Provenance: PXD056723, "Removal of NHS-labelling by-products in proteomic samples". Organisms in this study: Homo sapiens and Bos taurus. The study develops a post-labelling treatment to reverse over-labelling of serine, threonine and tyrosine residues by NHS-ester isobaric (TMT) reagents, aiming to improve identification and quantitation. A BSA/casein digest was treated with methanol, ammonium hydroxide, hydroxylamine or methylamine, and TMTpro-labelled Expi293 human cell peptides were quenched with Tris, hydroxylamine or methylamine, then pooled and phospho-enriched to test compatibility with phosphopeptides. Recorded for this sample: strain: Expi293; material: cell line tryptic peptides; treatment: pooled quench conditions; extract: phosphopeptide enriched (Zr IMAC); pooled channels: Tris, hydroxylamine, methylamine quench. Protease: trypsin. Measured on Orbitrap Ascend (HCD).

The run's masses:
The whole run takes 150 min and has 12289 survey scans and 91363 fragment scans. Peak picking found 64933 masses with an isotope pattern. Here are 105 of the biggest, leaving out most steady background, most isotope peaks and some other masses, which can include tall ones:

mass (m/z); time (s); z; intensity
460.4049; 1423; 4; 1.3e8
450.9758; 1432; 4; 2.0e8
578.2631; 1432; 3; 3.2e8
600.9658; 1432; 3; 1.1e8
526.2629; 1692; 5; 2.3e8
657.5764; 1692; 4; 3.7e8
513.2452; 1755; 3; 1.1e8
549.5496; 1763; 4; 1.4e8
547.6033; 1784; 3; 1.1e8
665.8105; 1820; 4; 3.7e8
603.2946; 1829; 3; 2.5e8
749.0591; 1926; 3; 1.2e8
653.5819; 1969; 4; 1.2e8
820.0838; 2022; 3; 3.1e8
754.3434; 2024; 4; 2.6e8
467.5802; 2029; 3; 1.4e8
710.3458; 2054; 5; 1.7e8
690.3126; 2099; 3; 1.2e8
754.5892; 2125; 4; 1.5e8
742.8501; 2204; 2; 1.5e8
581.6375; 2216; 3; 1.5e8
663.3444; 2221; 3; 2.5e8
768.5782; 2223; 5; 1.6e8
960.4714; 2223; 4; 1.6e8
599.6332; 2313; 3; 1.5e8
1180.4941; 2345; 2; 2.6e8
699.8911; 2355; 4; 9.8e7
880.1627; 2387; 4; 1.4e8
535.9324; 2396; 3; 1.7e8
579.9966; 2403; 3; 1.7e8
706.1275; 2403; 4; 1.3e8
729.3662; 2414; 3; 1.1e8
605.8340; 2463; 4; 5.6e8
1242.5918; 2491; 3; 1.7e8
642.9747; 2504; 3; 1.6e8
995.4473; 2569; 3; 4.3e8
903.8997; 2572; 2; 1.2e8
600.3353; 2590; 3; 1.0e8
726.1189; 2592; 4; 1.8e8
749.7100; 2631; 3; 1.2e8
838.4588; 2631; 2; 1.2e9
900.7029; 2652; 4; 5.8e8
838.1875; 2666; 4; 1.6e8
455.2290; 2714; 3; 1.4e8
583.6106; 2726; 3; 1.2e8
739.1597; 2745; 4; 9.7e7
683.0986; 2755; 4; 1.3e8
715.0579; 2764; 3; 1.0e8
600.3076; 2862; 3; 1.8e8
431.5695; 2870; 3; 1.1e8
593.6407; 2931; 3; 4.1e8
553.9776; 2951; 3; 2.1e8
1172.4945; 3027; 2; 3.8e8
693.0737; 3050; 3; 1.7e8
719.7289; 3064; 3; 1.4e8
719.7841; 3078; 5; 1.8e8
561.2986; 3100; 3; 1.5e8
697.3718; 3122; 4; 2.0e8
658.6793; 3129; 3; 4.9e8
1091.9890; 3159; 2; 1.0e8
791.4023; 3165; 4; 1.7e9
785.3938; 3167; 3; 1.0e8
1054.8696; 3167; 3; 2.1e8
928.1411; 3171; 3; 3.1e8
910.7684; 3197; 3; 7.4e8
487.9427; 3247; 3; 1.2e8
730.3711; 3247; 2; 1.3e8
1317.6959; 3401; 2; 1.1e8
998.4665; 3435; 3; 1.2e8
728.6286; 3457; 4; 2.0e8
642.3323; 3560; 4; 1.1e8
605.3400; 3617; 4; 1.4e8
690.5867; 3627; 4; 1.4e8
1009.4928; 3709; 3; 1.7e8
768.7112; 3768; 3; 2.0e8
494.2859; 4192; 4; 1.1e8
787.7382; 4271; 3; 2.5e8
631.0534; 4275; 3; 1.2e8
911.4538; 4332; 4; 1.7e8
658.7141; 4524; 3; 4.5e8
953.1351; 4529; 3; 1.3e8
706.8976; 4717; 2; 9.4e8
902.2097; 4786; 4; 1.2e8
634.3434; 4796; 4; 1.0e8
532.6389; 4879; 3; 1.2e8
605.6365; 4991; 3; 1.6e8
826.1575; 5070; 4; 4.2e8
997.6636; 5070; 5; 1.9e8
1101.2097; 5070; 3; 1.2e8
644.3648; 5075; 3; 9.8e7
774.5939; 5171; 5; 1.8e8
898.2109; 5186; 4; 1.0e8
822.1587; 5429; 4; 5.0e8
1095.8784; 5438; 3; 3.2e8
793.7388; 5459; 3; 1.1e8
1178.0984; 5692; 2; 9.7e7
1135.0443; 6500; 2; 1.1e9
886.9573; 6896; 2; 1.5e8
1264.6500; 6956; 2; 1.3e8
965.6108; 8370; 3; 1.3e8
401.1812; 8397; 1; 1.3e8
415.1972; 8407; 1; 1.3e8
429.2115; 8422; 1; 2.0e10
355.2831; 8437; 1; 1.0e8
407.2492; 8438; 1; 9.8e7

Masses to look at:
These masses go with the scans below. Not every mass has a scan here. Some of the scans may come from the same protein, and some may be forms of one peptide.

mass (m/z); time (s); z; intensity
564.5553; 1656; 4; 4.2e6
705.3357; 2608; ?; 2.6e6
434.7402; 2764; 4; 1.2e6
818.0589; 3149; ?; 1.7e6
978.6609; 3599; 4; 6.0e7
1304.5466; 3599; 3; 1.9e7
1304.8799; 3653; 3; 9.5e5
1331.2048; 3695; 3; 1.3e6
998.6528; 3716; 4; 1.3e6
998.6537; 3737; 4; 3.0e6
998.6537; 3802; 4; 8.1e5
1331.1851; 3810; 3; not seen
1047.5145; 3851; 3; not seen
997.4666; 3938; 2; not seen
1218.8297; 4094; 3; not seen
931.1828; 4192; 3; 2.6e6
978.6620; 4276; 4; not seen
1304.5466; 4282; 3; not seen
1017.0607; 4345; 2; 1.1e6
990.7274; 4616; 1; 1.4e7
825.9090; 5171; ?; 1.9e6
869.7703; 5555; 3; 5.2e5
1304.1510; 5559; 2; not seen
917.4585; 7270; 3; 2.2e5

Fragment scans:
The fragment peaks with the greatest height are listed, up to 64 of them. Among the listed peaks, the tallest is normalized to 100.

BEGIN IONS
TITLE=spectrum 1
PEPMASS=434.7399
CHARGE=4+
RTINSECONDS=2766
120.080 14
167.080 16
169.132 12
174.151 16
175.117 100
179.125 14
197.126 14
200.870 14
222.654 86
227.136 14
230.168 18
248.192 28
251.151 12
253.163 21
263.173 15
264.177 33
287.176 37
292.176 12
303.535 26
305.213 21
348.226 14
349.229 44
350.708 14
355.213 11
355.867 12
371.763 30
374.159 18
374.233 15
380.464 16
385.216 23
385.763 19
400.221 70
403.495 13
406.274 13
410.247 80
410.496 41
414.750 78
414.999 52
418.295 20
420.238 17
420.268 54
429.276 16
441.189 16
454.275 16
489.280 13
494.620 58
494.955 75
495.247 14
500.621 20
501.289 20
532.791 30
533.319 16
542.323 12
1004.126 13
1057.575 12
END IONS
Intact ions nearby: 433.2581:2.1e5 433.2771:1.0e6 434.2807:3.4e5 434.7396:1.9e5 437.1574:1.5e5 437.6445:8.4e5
Sequence: (tmtpro)-LRPVS(ph)PEEIRR
ID confidence: 99%
Competing matches: -
Marked peaks:
- y_1, 175.117
- y_3^2, 222.654
- y_4^2, 287.176
- tag ion, 305.213
- b_4^2, 385.763
- y_6^2, 400.221
- precursor-98^4, 410.247
- precursor-98^4 13C, 410.496
- b_1, 418.295
- b_5-98^2, 420.268
- y_9-98^2, 532.791
- b_7-98^2, 533.319

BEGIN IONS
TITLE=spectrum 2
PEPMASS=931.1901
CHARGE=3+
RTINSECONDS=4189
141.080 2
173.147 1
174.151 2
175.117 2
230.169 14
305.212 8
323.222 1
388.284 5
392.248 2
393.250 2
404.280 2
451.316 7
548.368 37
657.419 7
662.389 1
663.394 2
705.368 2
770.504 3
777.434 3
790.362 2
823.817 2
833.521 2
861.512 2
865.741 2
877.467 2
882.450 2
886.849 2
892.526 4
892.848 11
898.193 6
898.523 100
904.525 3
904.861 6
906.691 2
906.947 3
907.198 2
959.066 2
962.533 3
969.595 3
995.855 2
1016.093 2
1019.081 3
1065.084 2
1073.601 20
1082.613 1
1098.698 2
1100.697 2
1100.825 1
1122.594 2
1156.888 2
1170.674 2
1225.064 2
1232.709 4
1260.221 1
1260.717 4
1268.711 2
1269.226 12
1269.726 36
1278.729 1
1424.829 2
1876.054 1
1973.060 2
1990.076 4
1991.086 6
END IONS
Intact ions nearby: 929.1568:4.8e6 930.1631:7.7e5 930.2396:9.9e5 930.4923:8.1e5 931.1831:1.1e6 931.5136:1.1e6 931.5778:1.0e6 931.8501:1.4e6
Sequence: (ac)-S(ph)LK(tmtpro)LQASNVTNK(tmtpro)NDPK(tmtpro)
ID confidence: 99%
Competing matches: -
Marked peaks:
- tag ion, 305.212
- y_1, 451.316
- y_2, 548.368
- b_3-98, 657.419
- y_6^2, 662.389
- y_3, 663.394
- b_4-98, 770.504
- y_4, 777.434
- y_14^3, 823.817
- y_15^3, 861.512
- precursor-98^3, 898.523
- b_12-98^2, 959.066
- y_12^2, 962.533
- b_6-98, 969.595
- b_13-98^2, 1016.093
- y_13^2, 1019.081
- b_13^2, 1065.084
- b_14-98^2, 1073.601
- b_14^2, 1122.594
- b_8-98, 1170.674
- b_9-98, 1269.726
- y_7, 1424.829

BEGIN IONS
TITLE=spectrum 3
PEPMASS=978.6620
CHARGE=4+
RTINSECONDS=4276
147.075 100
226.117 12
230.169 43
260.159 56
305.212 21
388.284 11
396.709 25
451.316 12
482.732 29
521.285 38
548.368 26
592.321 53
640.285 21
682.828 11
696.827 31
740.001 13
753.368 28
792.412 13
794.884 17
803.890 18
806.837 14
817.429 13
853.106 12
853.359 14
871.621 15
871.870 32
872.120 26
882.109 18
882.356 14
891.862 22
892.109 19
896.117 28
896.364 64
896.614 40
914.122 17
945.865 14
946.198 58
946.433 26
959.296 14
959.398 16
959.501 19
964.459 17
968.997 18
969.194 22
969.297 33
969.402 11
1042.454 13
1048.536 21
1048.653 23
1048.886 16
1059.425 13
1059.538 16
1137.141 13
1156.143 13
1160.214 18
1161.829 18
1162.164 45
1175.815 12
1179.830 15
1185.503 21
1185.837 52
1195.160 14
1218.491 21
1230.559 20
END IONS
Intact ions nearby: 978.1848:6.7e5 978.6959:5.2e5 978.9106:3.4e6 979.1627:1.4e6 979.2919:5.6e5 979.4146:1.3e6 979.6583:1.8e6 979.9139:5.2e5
Sequence: (tmtpro)-TRDDGDEEGLLTHSEEELEHS(ph)QDTDADDGALQ
ID confidence: 50%
Competing matches: (tmtpro)-TRDDGDEEGLLTHSEEELEHSQDT(ph)DADDGALQ, 25%; (tmtpro)-TRDDGDEEGLLTHS(ph)EEELEHSQDTDADDGALQ, 10%; (tmtpro)-TRDDGDEEGLLT(ph)HSEEELEHSQDTDADDGALQ, 5%
Marked peaks (first sequence):
- y_1, 147.075
- y_2, 260.159
- tag ion, 305.212
- b_4^2, 396.709
- b_6^2, 482.732
- b_9^2, 640.285
- b_10^2, 696.827
- b_17^3, 740.001
- b_11^2, 753.368
- b_4, 792.412
- b_12-18^2, 794.884
- b_12^2, 803.890
- b_6, 964.459
- b_27^3, 1137.141
- b_19^2, 1230.559

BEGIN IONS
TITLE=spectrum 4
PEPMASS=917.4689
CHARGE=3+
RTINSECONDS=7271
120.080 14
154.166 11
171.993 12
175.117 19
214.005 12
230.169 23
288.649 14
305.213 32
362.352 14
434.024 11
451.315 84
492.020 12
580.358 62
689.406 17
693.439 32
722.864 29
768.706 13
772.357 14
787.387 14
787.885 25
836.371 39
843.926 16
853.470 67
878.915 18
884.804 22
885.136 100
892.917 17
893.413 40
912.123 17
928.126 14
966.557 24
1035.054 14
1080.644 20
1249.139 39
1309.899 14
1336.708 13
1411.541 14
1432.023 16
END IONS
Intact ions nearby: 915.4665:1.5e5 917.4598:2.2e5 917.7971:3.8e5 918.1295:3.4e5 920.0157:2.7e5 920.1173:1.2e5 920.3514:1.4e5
Sequence: (tmtpro)-LNRSNS(ph)ELEDEILC(cam)LEK(tmtpro)
ID confidence: 55%
Competing matches: (tmtpro)-LNRS(ph)NSELEDEILC(cam)LEK(tmtpro), 35%
Marked peaks (first sequence):
- tag ion, 305.213
- y_1, 451.315
- y_2, 580.358
- y_3, 693.439
- b_10-98^2, 722.864
- b_11-98^2, 787.387
- b_11-98^2 13C, 787.885
- b_11^2, 836.371
- b_12-98^2, 843.926
- y_4, 853.470
- precursor-98^3, 884.804
- b_12^2, 892.917
- y_5, 966.557

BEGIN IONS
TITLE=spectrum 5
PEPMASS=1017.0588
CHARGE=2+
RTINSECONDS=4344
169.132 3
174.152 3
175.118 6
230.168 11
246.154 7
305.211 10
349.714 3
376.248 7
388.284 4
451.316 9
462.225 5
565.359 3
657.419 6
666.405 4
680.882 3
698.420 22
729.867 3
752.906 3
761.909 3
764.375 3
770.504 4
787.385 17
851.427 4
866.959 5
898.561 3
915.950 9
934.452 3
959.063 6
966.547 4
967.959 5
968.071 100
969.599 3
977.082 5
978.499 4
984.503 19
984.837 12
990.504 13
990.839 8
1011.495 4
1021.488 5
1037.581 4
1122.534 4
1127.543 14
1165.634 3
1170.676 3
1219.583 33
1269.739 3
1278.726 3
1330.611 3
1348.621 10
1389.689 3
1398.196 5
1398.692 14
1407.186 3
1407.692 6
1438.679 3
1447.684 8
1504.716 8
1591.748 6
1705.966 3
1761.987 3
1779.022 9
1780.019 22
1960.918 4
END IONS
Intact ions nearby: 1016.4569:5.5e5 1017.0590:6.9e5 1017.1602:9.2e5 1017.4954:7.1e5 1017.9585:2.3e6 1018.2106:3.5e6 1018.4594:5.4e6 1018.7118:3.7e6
Sequence: (ac)-S(ph)LK(tmtpro)LQASNVTNK(tmtpro)
ID confidence: 99%
Competing matches: -
Marked peaks:
- tag ion, 305.211
- y_1, 451.316
- y_2, 565.359
- b_3-98, 657.419
- y_3, 666.405
- b_4-98, 770.504
- b_5-98, 898.561
- y_6, 966.547
- precursor-98^2, 968.071
- b_6-98, 969.599
- y_7, 1037.581
- y_8, 1165.634
- b_8-98, 1170.676
- b_9-98, 1269.739
- y_9, 1278.726

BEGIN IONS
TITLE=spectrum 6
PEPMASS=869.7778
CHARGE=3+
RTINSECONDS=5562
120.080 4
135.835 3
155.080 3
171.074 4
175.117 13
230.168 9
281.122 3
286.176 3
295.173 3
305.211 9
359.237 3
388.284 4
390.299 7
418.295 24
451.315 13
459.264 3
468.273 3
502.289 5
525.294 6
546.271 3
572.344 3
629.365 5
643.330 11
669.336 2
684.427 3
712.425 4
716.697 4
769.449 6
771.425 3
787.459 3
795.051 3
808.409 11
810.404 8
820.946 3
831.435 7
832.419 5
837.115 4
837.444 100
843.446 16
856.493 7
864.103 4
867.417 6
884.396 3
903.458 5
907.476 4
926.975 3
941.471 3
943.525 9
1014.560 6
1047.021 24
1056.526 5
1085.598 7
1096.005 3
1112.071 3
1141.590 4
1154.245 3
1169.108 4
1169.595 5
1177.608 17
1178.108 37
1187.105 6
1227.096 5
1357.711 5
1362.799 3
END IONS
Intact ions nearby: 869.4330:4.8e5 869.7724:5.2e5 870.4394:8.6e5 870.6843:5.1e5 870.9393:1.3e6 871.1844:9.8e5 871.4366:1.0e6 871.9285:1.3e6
Sequence: (tmtpro)-GAS(ph)PLGPGSAAGSGAAASGGLGLGLGGR
ID confidence: 90%
Competing matches: -
Marked peaks:
- y_1, 175.117
- tag ion, 305.211
- y_5, 459.264
- b_3-98, 502.289
- y_6, 572.344
- y_7, 629.365
- b_5-98, 712.425
- b_6-98, 769.449
- b_5, 810.404
- precursor-98^3, 837.115
- y_10, 856.493
- precursor-17^3, 864.103
- b_6, 867.417
- y_11, 943.525
- y_12, 1014.560
- y_13, 1085.598
- y_17, 1357.711

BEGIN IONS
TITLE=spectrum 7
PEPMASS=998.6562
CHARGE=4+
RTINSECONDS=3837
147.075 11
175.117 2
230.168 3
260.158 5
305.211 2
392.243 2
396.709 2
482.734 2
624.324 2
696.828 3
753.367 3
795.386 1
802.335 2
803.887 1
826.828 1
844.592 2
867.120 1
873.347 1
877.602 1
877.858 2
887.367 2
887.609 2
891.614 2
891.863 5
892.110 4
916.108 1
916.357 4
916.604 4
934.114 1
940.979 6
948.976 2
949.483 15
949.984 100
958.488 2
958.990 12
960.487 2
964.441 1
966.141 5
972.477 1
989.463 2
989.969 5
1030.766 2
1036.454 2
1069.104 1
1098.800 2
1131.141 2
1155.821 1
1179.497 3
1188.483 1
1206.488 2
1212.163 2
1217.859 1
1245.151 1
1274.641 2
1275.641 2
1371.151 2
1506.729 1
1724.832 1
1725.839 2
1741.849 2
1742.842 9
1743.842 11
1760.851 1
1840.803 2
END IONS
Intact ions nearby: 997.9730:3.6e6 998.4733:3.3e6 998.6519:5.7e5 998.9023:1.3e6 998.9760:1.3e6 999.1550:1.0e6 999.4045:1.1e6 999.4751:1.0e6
Sequence: (tmtpro)-TRDDGDEEGLLTHS(ph)EEELEHS(ph)QDTDADDGALQ
ID confidence: 35%
Competing matches: (tmtpro)-TRDDGDEEGLLTHSEEELEHS(ph)QDT(ph)DADDGALQ, 30%; (tmtpro)-TRDDGDEEGLLTHS(ph)EEELEHSQDT(ph)DADDGALQ, 25%
Marked peaks (first sequence):
- y_1, 147.075
- y_2, 260.158
- tag ion, 305.211
- b_4^2, 396.709
- b_6^2, 482.734
- b_10^2, 696.828
- b_11^2, 753.367
- b_12-17^2, 795.386
- b_12^2, 803.887
- y_9-18, 887.367
- b_13-18, 1725.839
- b_13, 1743.842

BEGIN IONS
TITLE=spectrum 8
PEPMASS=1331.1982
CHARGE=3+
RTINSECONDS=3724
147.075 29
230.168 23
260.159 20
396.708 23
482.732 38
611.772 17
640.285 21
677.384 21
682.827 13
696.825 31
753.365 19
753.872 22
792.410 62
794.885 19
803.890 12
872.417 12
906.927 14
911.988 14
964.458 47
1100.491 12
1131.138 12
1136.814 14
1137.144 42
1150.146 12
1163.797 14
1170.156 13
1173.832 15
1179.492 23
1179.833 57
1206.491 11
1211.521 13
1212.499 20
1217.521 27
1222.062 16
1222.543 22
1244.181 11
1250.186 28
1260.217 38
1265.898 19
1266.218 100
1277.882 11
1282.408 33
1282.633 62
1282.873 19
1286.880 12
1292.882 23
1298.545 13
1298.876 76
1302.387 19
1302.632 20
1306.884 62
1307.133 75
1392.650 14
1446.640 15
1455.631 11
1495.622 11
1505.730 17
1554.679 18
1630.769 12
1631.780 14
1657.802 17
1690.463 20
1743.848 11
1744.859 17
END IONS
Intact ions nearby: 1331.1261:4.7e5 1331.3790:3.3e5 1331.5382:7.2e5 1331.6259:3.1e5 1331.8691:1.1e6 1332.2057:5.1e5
Sequence: (tmtpro)-TRDDGDEEGLLTHS(ph)EEELEHS(ph)QDTDADDGALQ
ID confidence: 65%
Competing matches: (tmtpro)-TRDDGDEEGLLTHS(ph)EEELEHSQDT(ph)DADDGALQ, 25%
Marked peaks (first sequence):
- y_1, 147.075
- y_2, 260.159
- b_4^2, 396.708
- b_6^2, 482.732
- b_8^2, 611.772
- b_9^2, 640.285
- b_3, 677.384
- b_10^2, 696.825
- b_11^2, 753.365
- b_11^2 13C, 753.872
- b_4, 792.410
- b_12-18^2, 794.885
- b_12^2, 803.890
- b_13^2, 872.417
- b_14-98^2, 906.927
- b_6, 964.458
- b_17-98^2, 1100.491
- b_8, 1222.543
- precursor-98^3, 1298.545
- b_10, 1392.650
- b_11, 1505.730

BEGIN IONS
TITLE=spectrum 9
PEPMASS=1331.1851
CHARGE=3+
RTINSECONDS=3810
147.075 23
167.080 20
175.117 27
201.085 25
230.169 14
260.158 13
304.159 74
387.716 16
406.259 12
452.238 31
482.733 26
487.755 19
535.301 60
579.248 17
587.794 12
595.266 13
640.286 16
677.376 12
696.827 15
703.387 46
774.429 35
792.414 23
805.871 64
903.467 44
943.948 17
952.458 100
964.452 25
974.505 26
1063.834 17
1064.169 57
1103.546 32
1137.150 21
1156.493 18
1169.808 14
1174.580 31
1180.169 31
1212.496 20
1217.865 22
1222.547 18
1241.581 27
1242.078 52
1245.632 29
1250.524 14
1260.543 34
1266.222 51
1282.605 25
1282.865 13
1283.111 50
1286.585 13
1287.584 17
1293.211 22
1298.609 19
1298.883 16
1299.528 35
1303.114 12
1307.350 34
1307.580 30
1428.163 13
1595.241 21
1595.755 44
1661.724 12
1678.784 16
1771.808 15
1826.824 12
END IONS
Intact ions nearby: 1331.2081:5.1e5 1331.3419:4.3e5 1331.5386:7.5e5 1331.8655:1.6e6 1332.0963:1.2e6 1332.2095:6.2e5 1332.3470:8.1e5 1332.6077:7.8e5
Sequence: (tmtpro)-TRDDGDEEGLLTHS(ph)EEELEHS(ph)QDTDADDGALQ
ID confidence: 35%
Competing matches: (tmtpro)-TRDDGDEEGLLT(ph)HSEEELEHS(ph)QDTDADDGALQ, 20%; (tmtpro)-TRDDGDEEGLLTHS(ph)EEELEHSQDT(ph)DADDGALQ, 10%; (tmtpro)-TRDDGDEEGLLTHSEEELEHS(ph)QDT(ph)DADDGALQ, 10%
Marked peaks (first sequence):
- y_1, 147.075
- y_2, 260.158
- b_1, 406.259
- b_6^2, 482.733
- b_9^2, 640.286
- b_10^2, 696.827
- b_4, 792.414
- b_6, 964.452
- b_8, 1222.547

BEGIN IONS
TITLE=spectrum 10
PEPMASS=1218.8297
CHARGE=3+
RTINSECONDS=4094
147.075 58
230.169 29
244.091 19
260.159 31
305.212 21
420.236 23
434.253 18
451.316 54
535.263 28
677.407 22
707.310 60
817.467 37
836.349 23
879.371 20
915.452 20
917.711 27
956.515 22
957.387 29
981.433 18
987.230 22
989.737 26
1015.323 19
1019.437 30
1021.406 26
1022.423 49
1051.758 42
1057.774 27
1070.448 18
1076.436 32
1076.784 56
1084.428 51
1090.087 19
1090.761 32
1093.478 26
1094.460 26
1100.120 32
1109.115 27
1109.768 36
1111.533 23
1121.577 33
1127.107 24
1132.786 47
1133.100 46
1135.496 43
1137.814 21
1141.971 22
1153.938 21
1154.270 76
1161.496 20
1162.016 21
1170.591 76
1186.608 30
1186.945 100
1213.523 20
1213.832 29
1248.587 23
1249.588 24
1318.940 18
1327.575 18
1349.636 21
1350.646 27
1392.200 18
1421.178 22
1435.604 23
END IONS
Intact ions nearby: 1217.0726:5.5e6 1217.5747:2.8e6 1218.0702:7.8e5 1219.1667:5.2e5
Sequence: (tmtpro)-DDGDEEGLLTHS(ph)EEELEHSQDTDADDGALQ
ID confidence: 65%
Competing matches: (tmtpro)-DDGDEEGLLTHSEEELEHS(ph)QDTDADDGALQ, 15%
Marked peaks (first sequence):
- y_1, 147.075
- y_2, 260.159
- tag ion, 305.212
- b_1, 420.236
- b_2, 535.263
- b_4, 707.310
- b_5, 836.349
- b_7, 1022.423
- b_8, 1135.496
- b_17^2, 1141.971
- b_18-98^2, 1161.496
- b_9, 1248.587
- b_9 13C, 1249.588
- b_10, 1349.636
- b_10 13C, 1350.646

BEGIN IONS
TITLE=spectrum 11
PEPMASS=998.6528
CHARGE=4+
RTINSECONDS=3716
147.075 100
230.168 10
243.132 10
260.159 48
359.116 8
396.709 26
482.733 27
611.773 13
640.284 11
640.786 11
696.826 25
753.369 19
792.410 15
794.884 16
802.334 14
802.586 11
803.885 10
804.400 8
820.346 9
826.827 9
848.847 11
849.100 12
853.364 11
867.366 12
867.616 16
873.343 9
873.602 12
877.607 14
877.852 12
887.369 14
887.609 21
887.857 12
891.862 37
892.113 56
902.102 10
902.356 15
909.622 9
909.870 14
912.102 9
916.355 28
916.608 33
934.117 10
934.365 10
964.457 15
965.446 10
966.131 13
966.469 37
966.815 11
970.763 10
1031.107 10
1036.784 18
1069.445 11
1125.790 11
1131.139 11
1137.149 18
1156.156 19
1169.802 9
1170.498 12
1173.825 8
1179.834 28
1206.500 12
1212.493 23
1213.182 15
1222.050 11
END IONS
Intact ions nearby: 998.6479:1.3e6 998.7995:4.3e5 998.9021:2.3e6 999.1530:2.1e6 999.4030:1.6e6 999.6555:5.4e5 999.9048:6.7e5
Sequence: (tmtpro)-TRDDGDEEGLLTHS(ph)EEELEHS(ph)QDTDADDGALQ
ID confidence: 20%
Competing matches: (tmtpro)-TRDDGDEEGLLTHS(ph)EEELEHSQDT(ph)DADDGALQ, 15%; (tmtpro)-TRDDGDEEGLLT(ph)HS(ph)EEELEHSQDTDADDGALQ, 15%; (tmtpro)-TRDDGDEEGLLTHSEEELEHS(ph)QDT(ph)DADDGALQ, 15%
Marked peaks (first sequence):
- y_1, 147.075
- y_2-17, 243.132
- y_2, 260.159
- internal ADDG, 359.116
- b_4^2, 396.709
- b_6^2, 482.733
- b_8^2, 611.773
- b_9^2, 640.284
- b_9^2 13C, 640.786
- b_10^2, 696.826
- b_11^2, 753.369
- b_4, 792.410
- b_12-18^2, 794.884
- b_12^2, 803.885
- y_9-18, 887.369
- b_6, 964.457

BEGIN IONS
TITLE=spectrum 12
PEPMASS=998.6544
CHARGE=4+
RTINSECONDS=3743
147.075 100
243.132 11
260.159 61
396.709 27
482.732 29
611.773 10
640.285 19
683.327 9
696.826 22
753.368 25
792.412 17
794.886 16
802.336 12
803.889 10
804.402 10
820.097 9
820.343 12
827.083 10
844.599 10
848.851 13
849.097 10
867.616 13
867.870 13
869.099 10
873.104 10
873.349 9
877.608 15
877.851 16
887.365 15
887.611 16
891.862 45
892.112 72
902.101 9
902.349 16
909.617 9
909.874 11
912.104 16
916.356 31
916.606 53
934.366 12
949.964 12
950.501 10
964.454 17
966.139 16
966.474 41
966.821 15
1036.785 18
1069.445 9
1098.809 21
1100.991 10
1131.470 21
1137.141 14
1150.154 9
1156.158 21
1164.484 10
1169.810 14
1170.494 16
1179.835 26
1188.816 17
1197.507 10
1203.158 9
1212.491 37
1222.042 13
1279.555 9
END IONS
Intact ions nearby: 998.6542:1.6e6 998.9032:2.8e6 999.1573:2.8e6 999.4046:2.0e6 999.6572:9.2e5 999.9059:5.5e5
Sequence: (tmtpro)-TRDDGDEEGLLTHS(ph)EEELEHS(ph)QDTDADDGALQ
ID confidence: 20%
Competing matches: (tmtpro)-TRDDGDEEGLLTHS(ph)EEELEHSQDT(ph)DADDGALQ, 20%; (tmtpro)-TRDDGDEEGLLTHSEEELEHS(ph)QDT(ph)DADDGALQ, 15%; (tmtpro)-TRDDGDEEGLLT(ph)HSEEELEHS(ph)QDTDADDGALQ, 10%
Marked peaks (first sequence):
- y_1, 147.075
- y_2-17, 243.132
- y_2, 260.159
- b_4^2, 396.709
- b_6^2, 482.732
- b_8^2, 611.773
- b_9^2, 640.285
- b_10^2, 696.826
- b_11^2, 753.368
- b_4, 792.412
- b_12-18^2, 794.886
- b_12^2, 803.889
- y_9-18, 887.365
- b_6, 964.454
- b_18-17^2, 1197.507
- b_9, 1279.555

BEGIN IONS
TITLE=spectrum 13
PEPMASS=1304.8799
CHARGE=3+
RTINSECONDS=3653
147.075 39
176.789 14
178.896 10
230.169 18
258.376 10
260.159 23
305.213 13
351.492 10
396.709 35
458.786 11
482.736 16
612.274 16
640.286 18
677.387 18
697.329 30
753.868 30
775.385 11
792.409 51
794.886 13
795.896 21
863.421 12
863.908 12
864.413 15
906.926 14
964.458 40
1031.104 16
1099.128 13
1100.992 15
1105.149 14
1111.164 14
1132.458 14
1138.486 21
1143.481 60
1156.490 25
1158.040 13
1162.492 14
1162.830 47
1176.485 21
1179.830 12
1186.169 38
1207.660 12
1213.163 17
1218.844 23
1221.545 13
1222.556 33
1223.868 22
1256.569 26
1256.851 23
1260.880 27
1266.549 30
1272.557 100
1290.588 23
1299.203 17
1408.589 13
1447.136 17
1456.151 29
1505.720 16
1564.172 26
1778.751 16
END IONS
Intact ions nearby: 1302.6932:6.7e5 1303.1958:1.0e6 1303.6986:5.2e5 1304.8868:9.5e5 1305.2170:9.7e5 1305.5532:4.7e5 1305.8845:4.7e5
Sequence: (tmtpro)-TRDDGDEEGLLT(ph)HSEEELEHSQDTDADDGALQ with an M+1 precursor
ID confidence: 85%
Competing matches: -
Marked peaks:
- y_1, 147.075
- y_2, 260.159
- tag ion, 305.213
- b_4^2, 396.709
- b_6^2, 482.736
- b_9^2, 640.286
- b_3, 677.387
- b_4-17, 775.385
- b_4, 792.409
- b_12-98^2, 794.886
- b_13-98^2, 863.421
- b_14-98^2, 906.926
- b_6, 964.458
- b_19-98^2, 1221.545
- b_8, 1222.556
- b_11, 1505.720

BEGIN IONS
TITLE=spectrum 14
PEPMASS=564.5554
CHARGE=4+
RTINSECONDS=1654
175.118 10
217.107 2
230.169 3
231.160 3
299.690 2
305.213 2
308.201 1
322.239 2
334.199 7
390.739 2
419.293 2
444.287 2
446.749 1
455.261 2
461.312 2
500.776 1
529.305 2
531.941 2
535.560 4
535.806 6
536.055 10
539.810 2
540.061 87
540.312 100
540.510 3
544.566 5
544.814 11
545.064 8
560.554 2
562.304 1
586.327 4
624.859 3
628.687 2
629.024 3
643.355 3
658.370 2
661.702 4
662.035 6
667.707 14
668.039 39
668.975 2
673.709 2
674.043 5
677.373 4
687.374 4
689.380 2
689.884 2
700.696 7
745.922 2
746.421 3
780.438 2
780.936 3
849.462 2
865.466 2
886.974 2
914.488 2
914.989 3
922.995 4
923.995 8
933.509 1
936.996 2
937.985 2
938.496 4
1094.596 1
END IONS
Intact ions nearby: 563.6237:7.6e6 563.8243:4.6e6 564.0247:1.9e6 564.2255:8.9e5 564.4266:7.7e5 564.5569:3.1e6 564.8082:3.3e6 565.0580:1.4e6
Sequence: (tmtpro)-RHS(ph)IEK(tmtpro)ETPTNVR
ID confidence: 99%
Competing matches: -
Marked peaks:
- y_1, 175.118
- b_1^2, 231.160
- b_2^2, 299.690
- tag ion, 305.213
- b_3-98^2, 334.199
- b_4-98^2, 390.739
- b_5-98^2, 455.261
- b_1, 461.312
- precursor-98^4, 540.061
- precursor-98^4 13C, 540.312
- y_5, 586.327
- y_8^2, 624.859
- y_6, 687.374
- y_9^2, 689.380
- y_9^2 13C, 689.884
- y_10^2, 745.922
- y_10^2 13C, 746.421
- y_11-98^2, 780.438
- y_11-98^2 13C, 780.936

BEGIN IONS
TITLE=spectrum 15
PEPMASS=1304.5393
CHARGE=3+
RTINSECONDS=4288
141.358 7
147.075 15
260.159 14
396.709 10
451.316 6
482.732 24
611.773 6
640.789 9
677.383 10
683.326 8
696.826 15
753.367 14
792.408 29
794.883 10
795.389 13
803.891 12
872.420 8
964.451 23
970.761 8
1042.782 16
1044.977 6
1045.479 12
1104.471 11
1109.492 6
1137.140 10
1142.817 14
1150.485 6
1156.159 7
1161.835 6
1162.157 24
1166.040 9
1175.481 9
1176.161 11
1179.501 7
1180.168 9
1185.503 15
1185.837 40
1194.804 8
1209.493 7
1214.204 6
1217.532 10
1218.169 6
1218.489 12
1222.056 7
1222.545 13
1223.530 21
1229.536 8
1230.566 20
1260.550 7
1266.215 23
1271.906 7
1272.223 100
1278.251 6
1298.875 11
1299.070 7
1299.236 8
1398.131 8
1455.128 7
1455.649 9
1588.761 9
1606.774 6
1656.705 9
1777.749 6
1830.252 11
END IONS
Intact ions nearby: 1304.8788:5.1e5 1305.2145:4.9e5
Sequence: (tmtpro)-TRDDGDEEGLLTHSEEELEHS(ph)QDTDADDGALQ
ID confidence: 70%
Competing matches: (tmtpro)-TRDDGDEEGLLTHSEEELEHSQDT(ph)DADDGALQ, 15%
Marked peaks (first sequence):
- y_1, 147.075
- y_2, 260.159
- b_4^2, 396.709
- b_6^2, 482.732
- b_8^2, 611.773
- b_3, 677.383
- b_10^2, 696.826
- b_11^2, 753.367
- b_4, 792.408
- b_12-18^2, 794.883
- b_12-18^2 13C, 795.389
- b_12^2, 803.891
- b_13^2, 872.420
- b_6, 964.451
- b_16^2, 1044.977
- b_16^2 13C, 1045.479
- b_17^2, 1109.492
- b_18^2, 1166.040
- b_19-17^2, 1222.056
- b_8, 1222.545
- b_19^2, 1230.566
- precursor-17^3, 1298.875
- b_23-98^2, 1455.128
- b_12-18, 1588.761
- b_12, 1606.774
- b_30-98^2, 1777.749

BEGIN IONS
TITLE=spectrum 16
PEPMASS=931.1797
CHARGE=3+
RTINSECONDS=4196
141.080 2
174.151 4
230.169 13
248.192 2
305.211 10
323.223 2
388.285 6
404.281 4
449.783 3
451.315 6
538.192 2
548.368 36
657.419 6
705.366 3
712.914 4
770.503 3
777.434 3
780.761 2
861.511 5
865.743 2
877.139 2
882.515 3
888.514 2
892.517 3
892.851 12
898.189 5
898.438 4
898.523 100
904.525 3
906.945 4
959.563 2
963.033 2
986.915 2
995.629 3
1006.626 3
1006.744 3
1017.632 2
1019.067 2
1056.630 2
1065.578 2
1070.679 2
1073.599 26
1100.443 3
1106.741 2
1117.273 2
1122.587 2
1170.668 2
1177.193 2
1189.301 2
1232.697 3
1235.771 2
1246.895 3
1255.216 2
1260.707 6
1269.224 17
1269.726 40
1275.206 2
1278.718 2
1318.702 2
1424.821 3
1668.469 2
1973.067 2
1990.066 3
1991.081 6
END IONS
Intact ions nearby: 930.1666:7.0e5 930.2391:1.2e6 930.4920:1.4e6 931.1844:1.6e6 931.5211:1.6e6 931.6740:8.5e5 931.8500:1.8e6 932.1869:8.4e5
The same precursor as scan 2 and at about the same time. Recurring here: that scan's b_14^2, y_1, y_2, y_4, y_7, y_13^2 and y_15^3.
Sequence: (ac)-S(ph)LK(tmtpro)LQASNVTNK(tmtpro)NDPK(tmtpro)
ID confidence: 98%
Competing matches: -
Marked peaks:
- tag ion, 305.211
- b_5-98^2, 449.783
- y_1, 451.315
- y_2, 548.368
- b_3-98, 657.419
- y_7^2, 712.914
- b_4-98, 770.503
- y_4, 777.434
- y_15^3, 861.511
- precursor-98^3, 898.523
- y_13^2, 1019.067
- b_7-98, 1056.630
- b_14-98^2, 1073.599
- b_14^2, 1122.587
- b_8-98, 1170.668
- b_9-98, 1269.726
- y_7, 1424.821

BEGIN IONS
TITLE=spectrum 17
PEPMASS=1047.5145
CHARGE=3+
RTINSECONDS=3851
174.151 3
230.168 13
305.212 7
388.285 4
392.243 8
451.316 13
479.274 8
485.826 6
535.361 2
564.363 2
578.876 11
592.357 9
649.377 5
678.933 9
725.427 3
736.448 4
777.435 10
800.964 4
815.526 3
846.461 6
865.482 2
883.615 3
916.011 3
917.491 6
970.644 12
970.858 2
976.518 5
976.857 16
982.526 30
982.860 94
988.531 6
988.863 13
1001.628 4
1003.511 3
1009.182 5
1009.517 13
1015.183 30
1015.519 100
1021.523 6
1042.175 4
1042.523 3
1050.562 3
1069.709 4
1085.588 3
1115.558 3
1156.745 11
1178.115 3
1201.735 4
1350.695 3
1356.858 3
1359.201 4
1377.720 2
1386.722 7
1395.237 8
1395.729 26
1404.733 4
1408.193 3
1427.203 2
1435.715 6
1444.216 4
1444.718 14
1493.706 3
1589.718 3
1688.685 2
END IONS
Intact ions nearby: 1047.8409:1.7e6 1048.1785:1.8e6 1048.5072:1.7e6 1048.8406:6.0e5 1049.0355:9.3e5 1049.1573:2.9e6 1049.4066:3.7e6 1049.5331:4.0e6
Sequence: none found

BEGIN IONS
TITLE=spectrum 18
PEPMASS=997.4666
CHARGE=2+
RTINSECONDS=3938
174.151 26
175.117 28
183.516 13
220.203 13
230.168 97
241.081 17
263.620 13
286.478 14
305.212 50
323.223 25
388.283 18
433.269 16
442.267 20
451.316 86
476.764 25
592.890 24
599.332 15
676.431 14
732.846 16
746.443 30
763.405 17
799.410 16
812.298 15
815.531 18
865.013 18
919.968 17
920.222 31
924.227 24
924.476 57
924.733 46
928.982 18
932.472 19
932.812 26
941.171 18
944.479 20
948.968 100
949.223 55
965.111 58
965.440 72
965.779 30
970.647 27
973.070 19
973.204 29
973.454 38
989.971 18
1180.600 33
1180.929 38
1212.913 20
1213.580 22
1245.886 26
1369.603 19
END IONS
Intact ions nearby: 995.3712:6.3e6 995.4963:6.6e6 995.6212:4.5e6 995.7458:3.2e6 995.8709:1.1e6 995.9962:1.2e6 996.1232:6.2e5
Sequence: no reliable match

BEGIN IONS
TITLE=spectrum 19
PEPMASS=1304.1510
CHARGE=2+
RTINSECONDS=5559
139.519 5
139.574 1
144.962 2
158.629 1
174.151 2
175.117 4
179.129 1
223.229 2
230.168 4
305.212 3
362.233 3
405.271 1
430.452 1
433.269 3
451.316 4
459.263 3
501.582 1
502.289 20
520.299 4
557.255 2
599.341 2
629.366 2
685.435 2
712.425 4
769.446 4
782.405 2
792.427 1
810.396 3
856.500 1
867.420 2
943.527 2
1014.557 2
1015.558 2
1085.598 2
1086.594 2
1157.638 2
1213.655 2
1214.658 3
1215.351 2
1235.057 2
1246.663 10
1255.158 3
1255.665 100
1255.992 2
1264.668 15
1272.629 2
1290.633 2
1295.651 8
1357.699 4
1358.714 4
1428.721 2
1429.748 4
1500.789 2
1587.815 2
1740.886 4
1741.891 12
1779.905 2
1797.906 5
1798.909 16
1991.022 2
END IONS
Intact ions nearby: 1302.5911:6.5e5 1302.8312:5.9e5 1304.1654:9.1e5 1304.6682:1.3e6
Same neutral mass as scan 6, in a different charge state and at about the same time. The peaks in common include that scan's y_1, y_5, y_7, y_10, y_11, y_12, y_13 and y_17.
Sequence: (tmtpro)-GAS(ph)PLGPGSAAGSGAAASGGLGLGLGGR
ID confidence: 99%
Competing matches: -
Marked peaks:
- y_1, 175.117
- tag ion, 305.212
- b_1, 362.233
- a_2, 405.271
- b_2, 433.269
- y_5, 459.263
- b_3-98, 502.289
- b_4-98, 599.341
- y_7, 629.366
- b_5-98, 712.425
- b_6-98, 769.446
- a_5, 782.405
- b_5, 810.396
- y_10, 856.500
- b_6, 867.420
- y_11, 943.527
- y_12, 1014.557
- y_12 13C, 1015.558
- y_13, 1085.598
- y_13 13C, 1086.594
- y_15, 1213.655
- y_15 13C, 1214.658
- precursor-98^2, 1255.158
- precursor-17^2, 1295.651
- y_17, 1357.699
- y_17 13C, 1358.714
- y_22, 1740.886
- y_23-18, 1779.905
- y_23, 1797.906
- y_25-17, 1991.022

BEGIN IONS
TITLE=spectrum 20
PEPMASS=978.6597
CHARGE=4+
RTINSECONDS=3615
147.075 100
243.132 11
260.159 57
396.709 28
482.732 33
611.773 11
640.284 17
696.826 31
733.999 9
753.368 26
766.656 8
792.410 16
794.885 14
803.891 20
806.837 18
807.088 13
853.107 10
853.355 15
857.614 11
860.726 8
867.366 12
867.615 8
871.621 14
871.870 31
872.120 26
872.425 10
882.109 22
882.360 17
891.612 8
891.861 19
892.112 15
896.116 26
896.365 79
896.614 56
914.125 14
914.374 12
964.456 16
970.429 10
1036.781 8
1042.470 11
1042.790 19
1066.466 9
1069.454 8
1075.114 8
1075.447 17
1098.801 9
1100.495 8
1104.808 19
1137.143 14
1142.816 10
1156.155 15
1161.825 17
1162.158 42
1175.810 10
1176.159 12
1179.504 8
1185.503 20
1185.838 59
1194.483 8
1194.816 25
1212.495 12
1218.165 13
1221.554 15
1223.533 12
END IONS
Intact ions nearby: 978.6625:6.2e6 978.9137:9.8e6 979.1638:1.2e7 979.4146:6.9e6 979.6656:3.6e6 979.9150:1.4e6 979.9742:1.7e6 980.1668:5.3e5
Sequence: (tmtpro)-TRDDGDEEGLLTHS(ph)EEELEHSQDTDADDGALQ
ID confidence: 90%
Competing matches: (tmtpro)-TRDDGDEEGLLT(ph)HSEEELEHSQDTDADDGALQ, 5%
Marked peaks (first sequence):
- y_1, 147.075
- y_2-17, 243.132
- y_2, 260.159
- b_4^2, 396.709
- b_6^2, 482.732
- b_8^2, 611.773
- b_9^2, 640.284
- b_10^2, 696.826
- b_11^2, 753.368
- b_17^3, 766.656
- b_4, 792.410
- b_12-18^2, 794.885
- b_12^2, 803.891
- b_13^2, 872.425
- b_6, 964.456
- b_25^3, 1075.114
- b_25^3 13C, 1075.447
- b_26^3, 1098.801
- b_17-98^2, 1100.495
- b_27^3, 1137.143
- b_29^3, 1194.483
- b_29^3 13C, 1194.816
- b_30^3, 1218.165
- b_19-98^2, 1221.554

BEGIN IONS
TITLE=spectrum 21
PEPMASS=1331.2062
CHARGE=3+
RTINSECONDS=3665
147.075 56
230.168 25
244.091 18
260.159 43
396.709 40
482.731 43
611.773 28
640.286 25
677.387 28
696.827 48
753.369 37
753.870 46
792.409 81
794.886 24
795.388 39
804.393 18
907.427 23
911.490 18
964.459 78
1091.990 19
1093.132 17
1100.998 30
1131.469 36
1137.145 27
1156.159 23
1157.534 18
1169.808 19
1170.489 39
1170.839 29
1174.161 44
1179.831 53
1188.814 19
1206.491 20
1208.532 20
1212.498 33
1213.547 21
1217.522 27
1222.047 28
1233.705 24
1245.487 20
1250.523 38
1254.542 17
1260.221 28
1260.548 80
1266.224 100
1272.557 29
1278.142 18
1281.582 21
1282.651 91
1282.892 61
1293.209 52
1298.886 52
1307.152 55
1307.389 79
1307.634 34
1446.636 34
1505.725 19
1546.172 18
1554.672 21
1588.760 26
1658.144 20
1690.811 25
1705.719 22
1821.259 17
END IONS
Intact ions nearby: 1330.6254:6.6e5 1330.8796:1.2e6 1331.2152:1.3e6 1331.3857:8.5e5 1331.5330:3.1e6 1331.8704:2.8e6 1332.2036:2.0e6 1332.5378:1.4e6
Sequence: (tmtpro)-TRDDGDEEGLLT(ph)HSEEELEHS(ph)QDTDADDGALQ
ID confidence: 40%
Competing matches: (tmtpro)-TRDDGDEEGLLT(ph)HSEEELEHSQDT(ph)DADDGALQ, 25%; (tmtpro)-TRDDGDEEGLLT(ph)HS(ph)EEELEHSQDTDADDGALQ, 20%
Marked peaks (first sequence):
- y_1, 147.075
- internal DGA, 244.091
- y_2, 260.159
- b_4^2, 396.709
- b_6^2, 482.731
- b_8^2, 611.773
- b_9^2, 640.286
- b_3, 677.387
- b_10^2, 696.827
- b_11^2, 753.369
- b_11^2 13C, 753.870
- b_4, 792.409
- b_12-98^2, 794.886
- b_12-98^2 13C, 795.388
- b_6, 964.459
- b_11, 1505.725
- b_12-98, 1588.760

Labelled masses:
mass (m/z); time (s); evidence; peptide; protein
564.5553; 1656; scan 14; (tmtpro)-RHS(ph)IEK(tmtpro)ETPTNVR; SPIRE1
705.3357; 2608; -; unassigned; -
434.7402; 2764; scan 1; (tmtpro)-LRPVS(ph)PEEIRR; SPIRE1
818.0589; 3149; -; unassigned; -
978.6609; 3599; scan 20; (tmtpro)-TRDDGDEEGLLTHS(ph)EEELEHSQDTDADDGALQ (site uncertain); RALY
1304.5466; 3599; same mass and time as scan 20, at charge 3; (tmtpro)-TRDDGDEEGLLTHS(ph)EEELEHSQDTDADDGALQ (site uncertain); RALY
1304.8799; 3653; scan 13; (tmtpro)-TRDDGDEEGLLT(ph)HSEEELEHSQDTDADDGALQ with an M+1 precursor; RALY
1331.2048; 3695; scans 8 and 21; (tmtpro)-TRDDGDEEGLLTHS(ph)EEELEHS(ph)QDTDADDGALQ (site uncertain); RALY
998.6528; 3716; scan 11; (tmtpro)-TRDDGDEEGLLTHS(ph)EEELEHS(ph)QDTDADDGALQ (only a guess); RALY, if the peptide is right
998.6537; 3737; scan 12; (tmtpro)-TRDDGDEEGLLTHS(ph)EEELEHS(ph)QDTDADDGALQ (only a guess); RALY, if the peptide is right
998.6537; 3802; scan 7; (tmtpro)-TRDDGDEEGLLTHS(ph)EEELEHS(ph)QDTDADDGALQ (site uncertain); RALY
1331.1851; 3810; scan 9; (tmtpro)-TRDDGDEEGLLTHS(ph)EEELEHS(ph)QDTDADDGALQ (only a guess); RALY, if the peptide is right
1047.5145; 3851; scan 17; unassigned; -
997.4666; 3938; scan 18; unassigned; -
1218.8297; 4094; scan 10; (tmtpro)-DDGDEEGLLTHS(ph)EEELEHSQDTDADDGALQ (uncertain); RALY, if the peptide is right
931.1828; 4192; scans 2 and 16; (ac)-S(ph)LK(tmtpro)LQASNVTNK(tmtpro)NDPK(tmtpro); RALY
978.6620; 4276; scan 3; (tmtpro)-TRDDGDEEGLLTHSEEELEHS(ph)QDTDADDGALQ (site uncertain); RALY
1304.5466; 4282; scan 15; (tmtpro)-TRDDGDEEGLLTHSEEELEHS(ph)QDTDADDGALQ (site uncertain); RALY
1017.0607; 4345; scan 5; (ac)-S(ph)LK(tmtpro)LQASNVTNK(tmtpro); RALY
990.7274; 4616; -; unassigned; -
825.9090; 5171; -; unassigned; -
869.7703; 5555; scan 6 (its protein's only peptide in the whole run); (tmtpro)-GAS(ph)PLGPGSAAGSGAAASGGLGLGLGGR; MSANTD2 (rests on one peptide)
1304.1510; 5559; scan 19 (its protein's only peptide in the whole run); (tmtpro)-GAS(ph)PLGPGSAAGSGAAASGGLGLGLGGR; MSANTD2 (rests on one peptide)
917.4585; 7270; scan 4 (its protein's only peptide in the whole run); (tmtpro)-LNRSNS(ph)ELEDEILC(cam)LEK(tmtpro) (site uncertain); CTAGE15 (or a close relative) (rests on one peptide)

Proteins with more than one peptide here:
- Scans 1 and 14: 2 peptides of Protein spire homolog 1 (SPIRE1, Q08AE8). These scans cover residues 383-393 and 521-533 of its 756 residues.
- Scans 2, 3, 5, 7, 8, 13, 15, 16, 20 and 21: 3 peptides of RNA-binding protein Raly (RALY, Q9UKM9). These scans cover residues 2-17 and 275-306 of its 306 residues. Scans 9, 10, 11 and 12 may belong here too.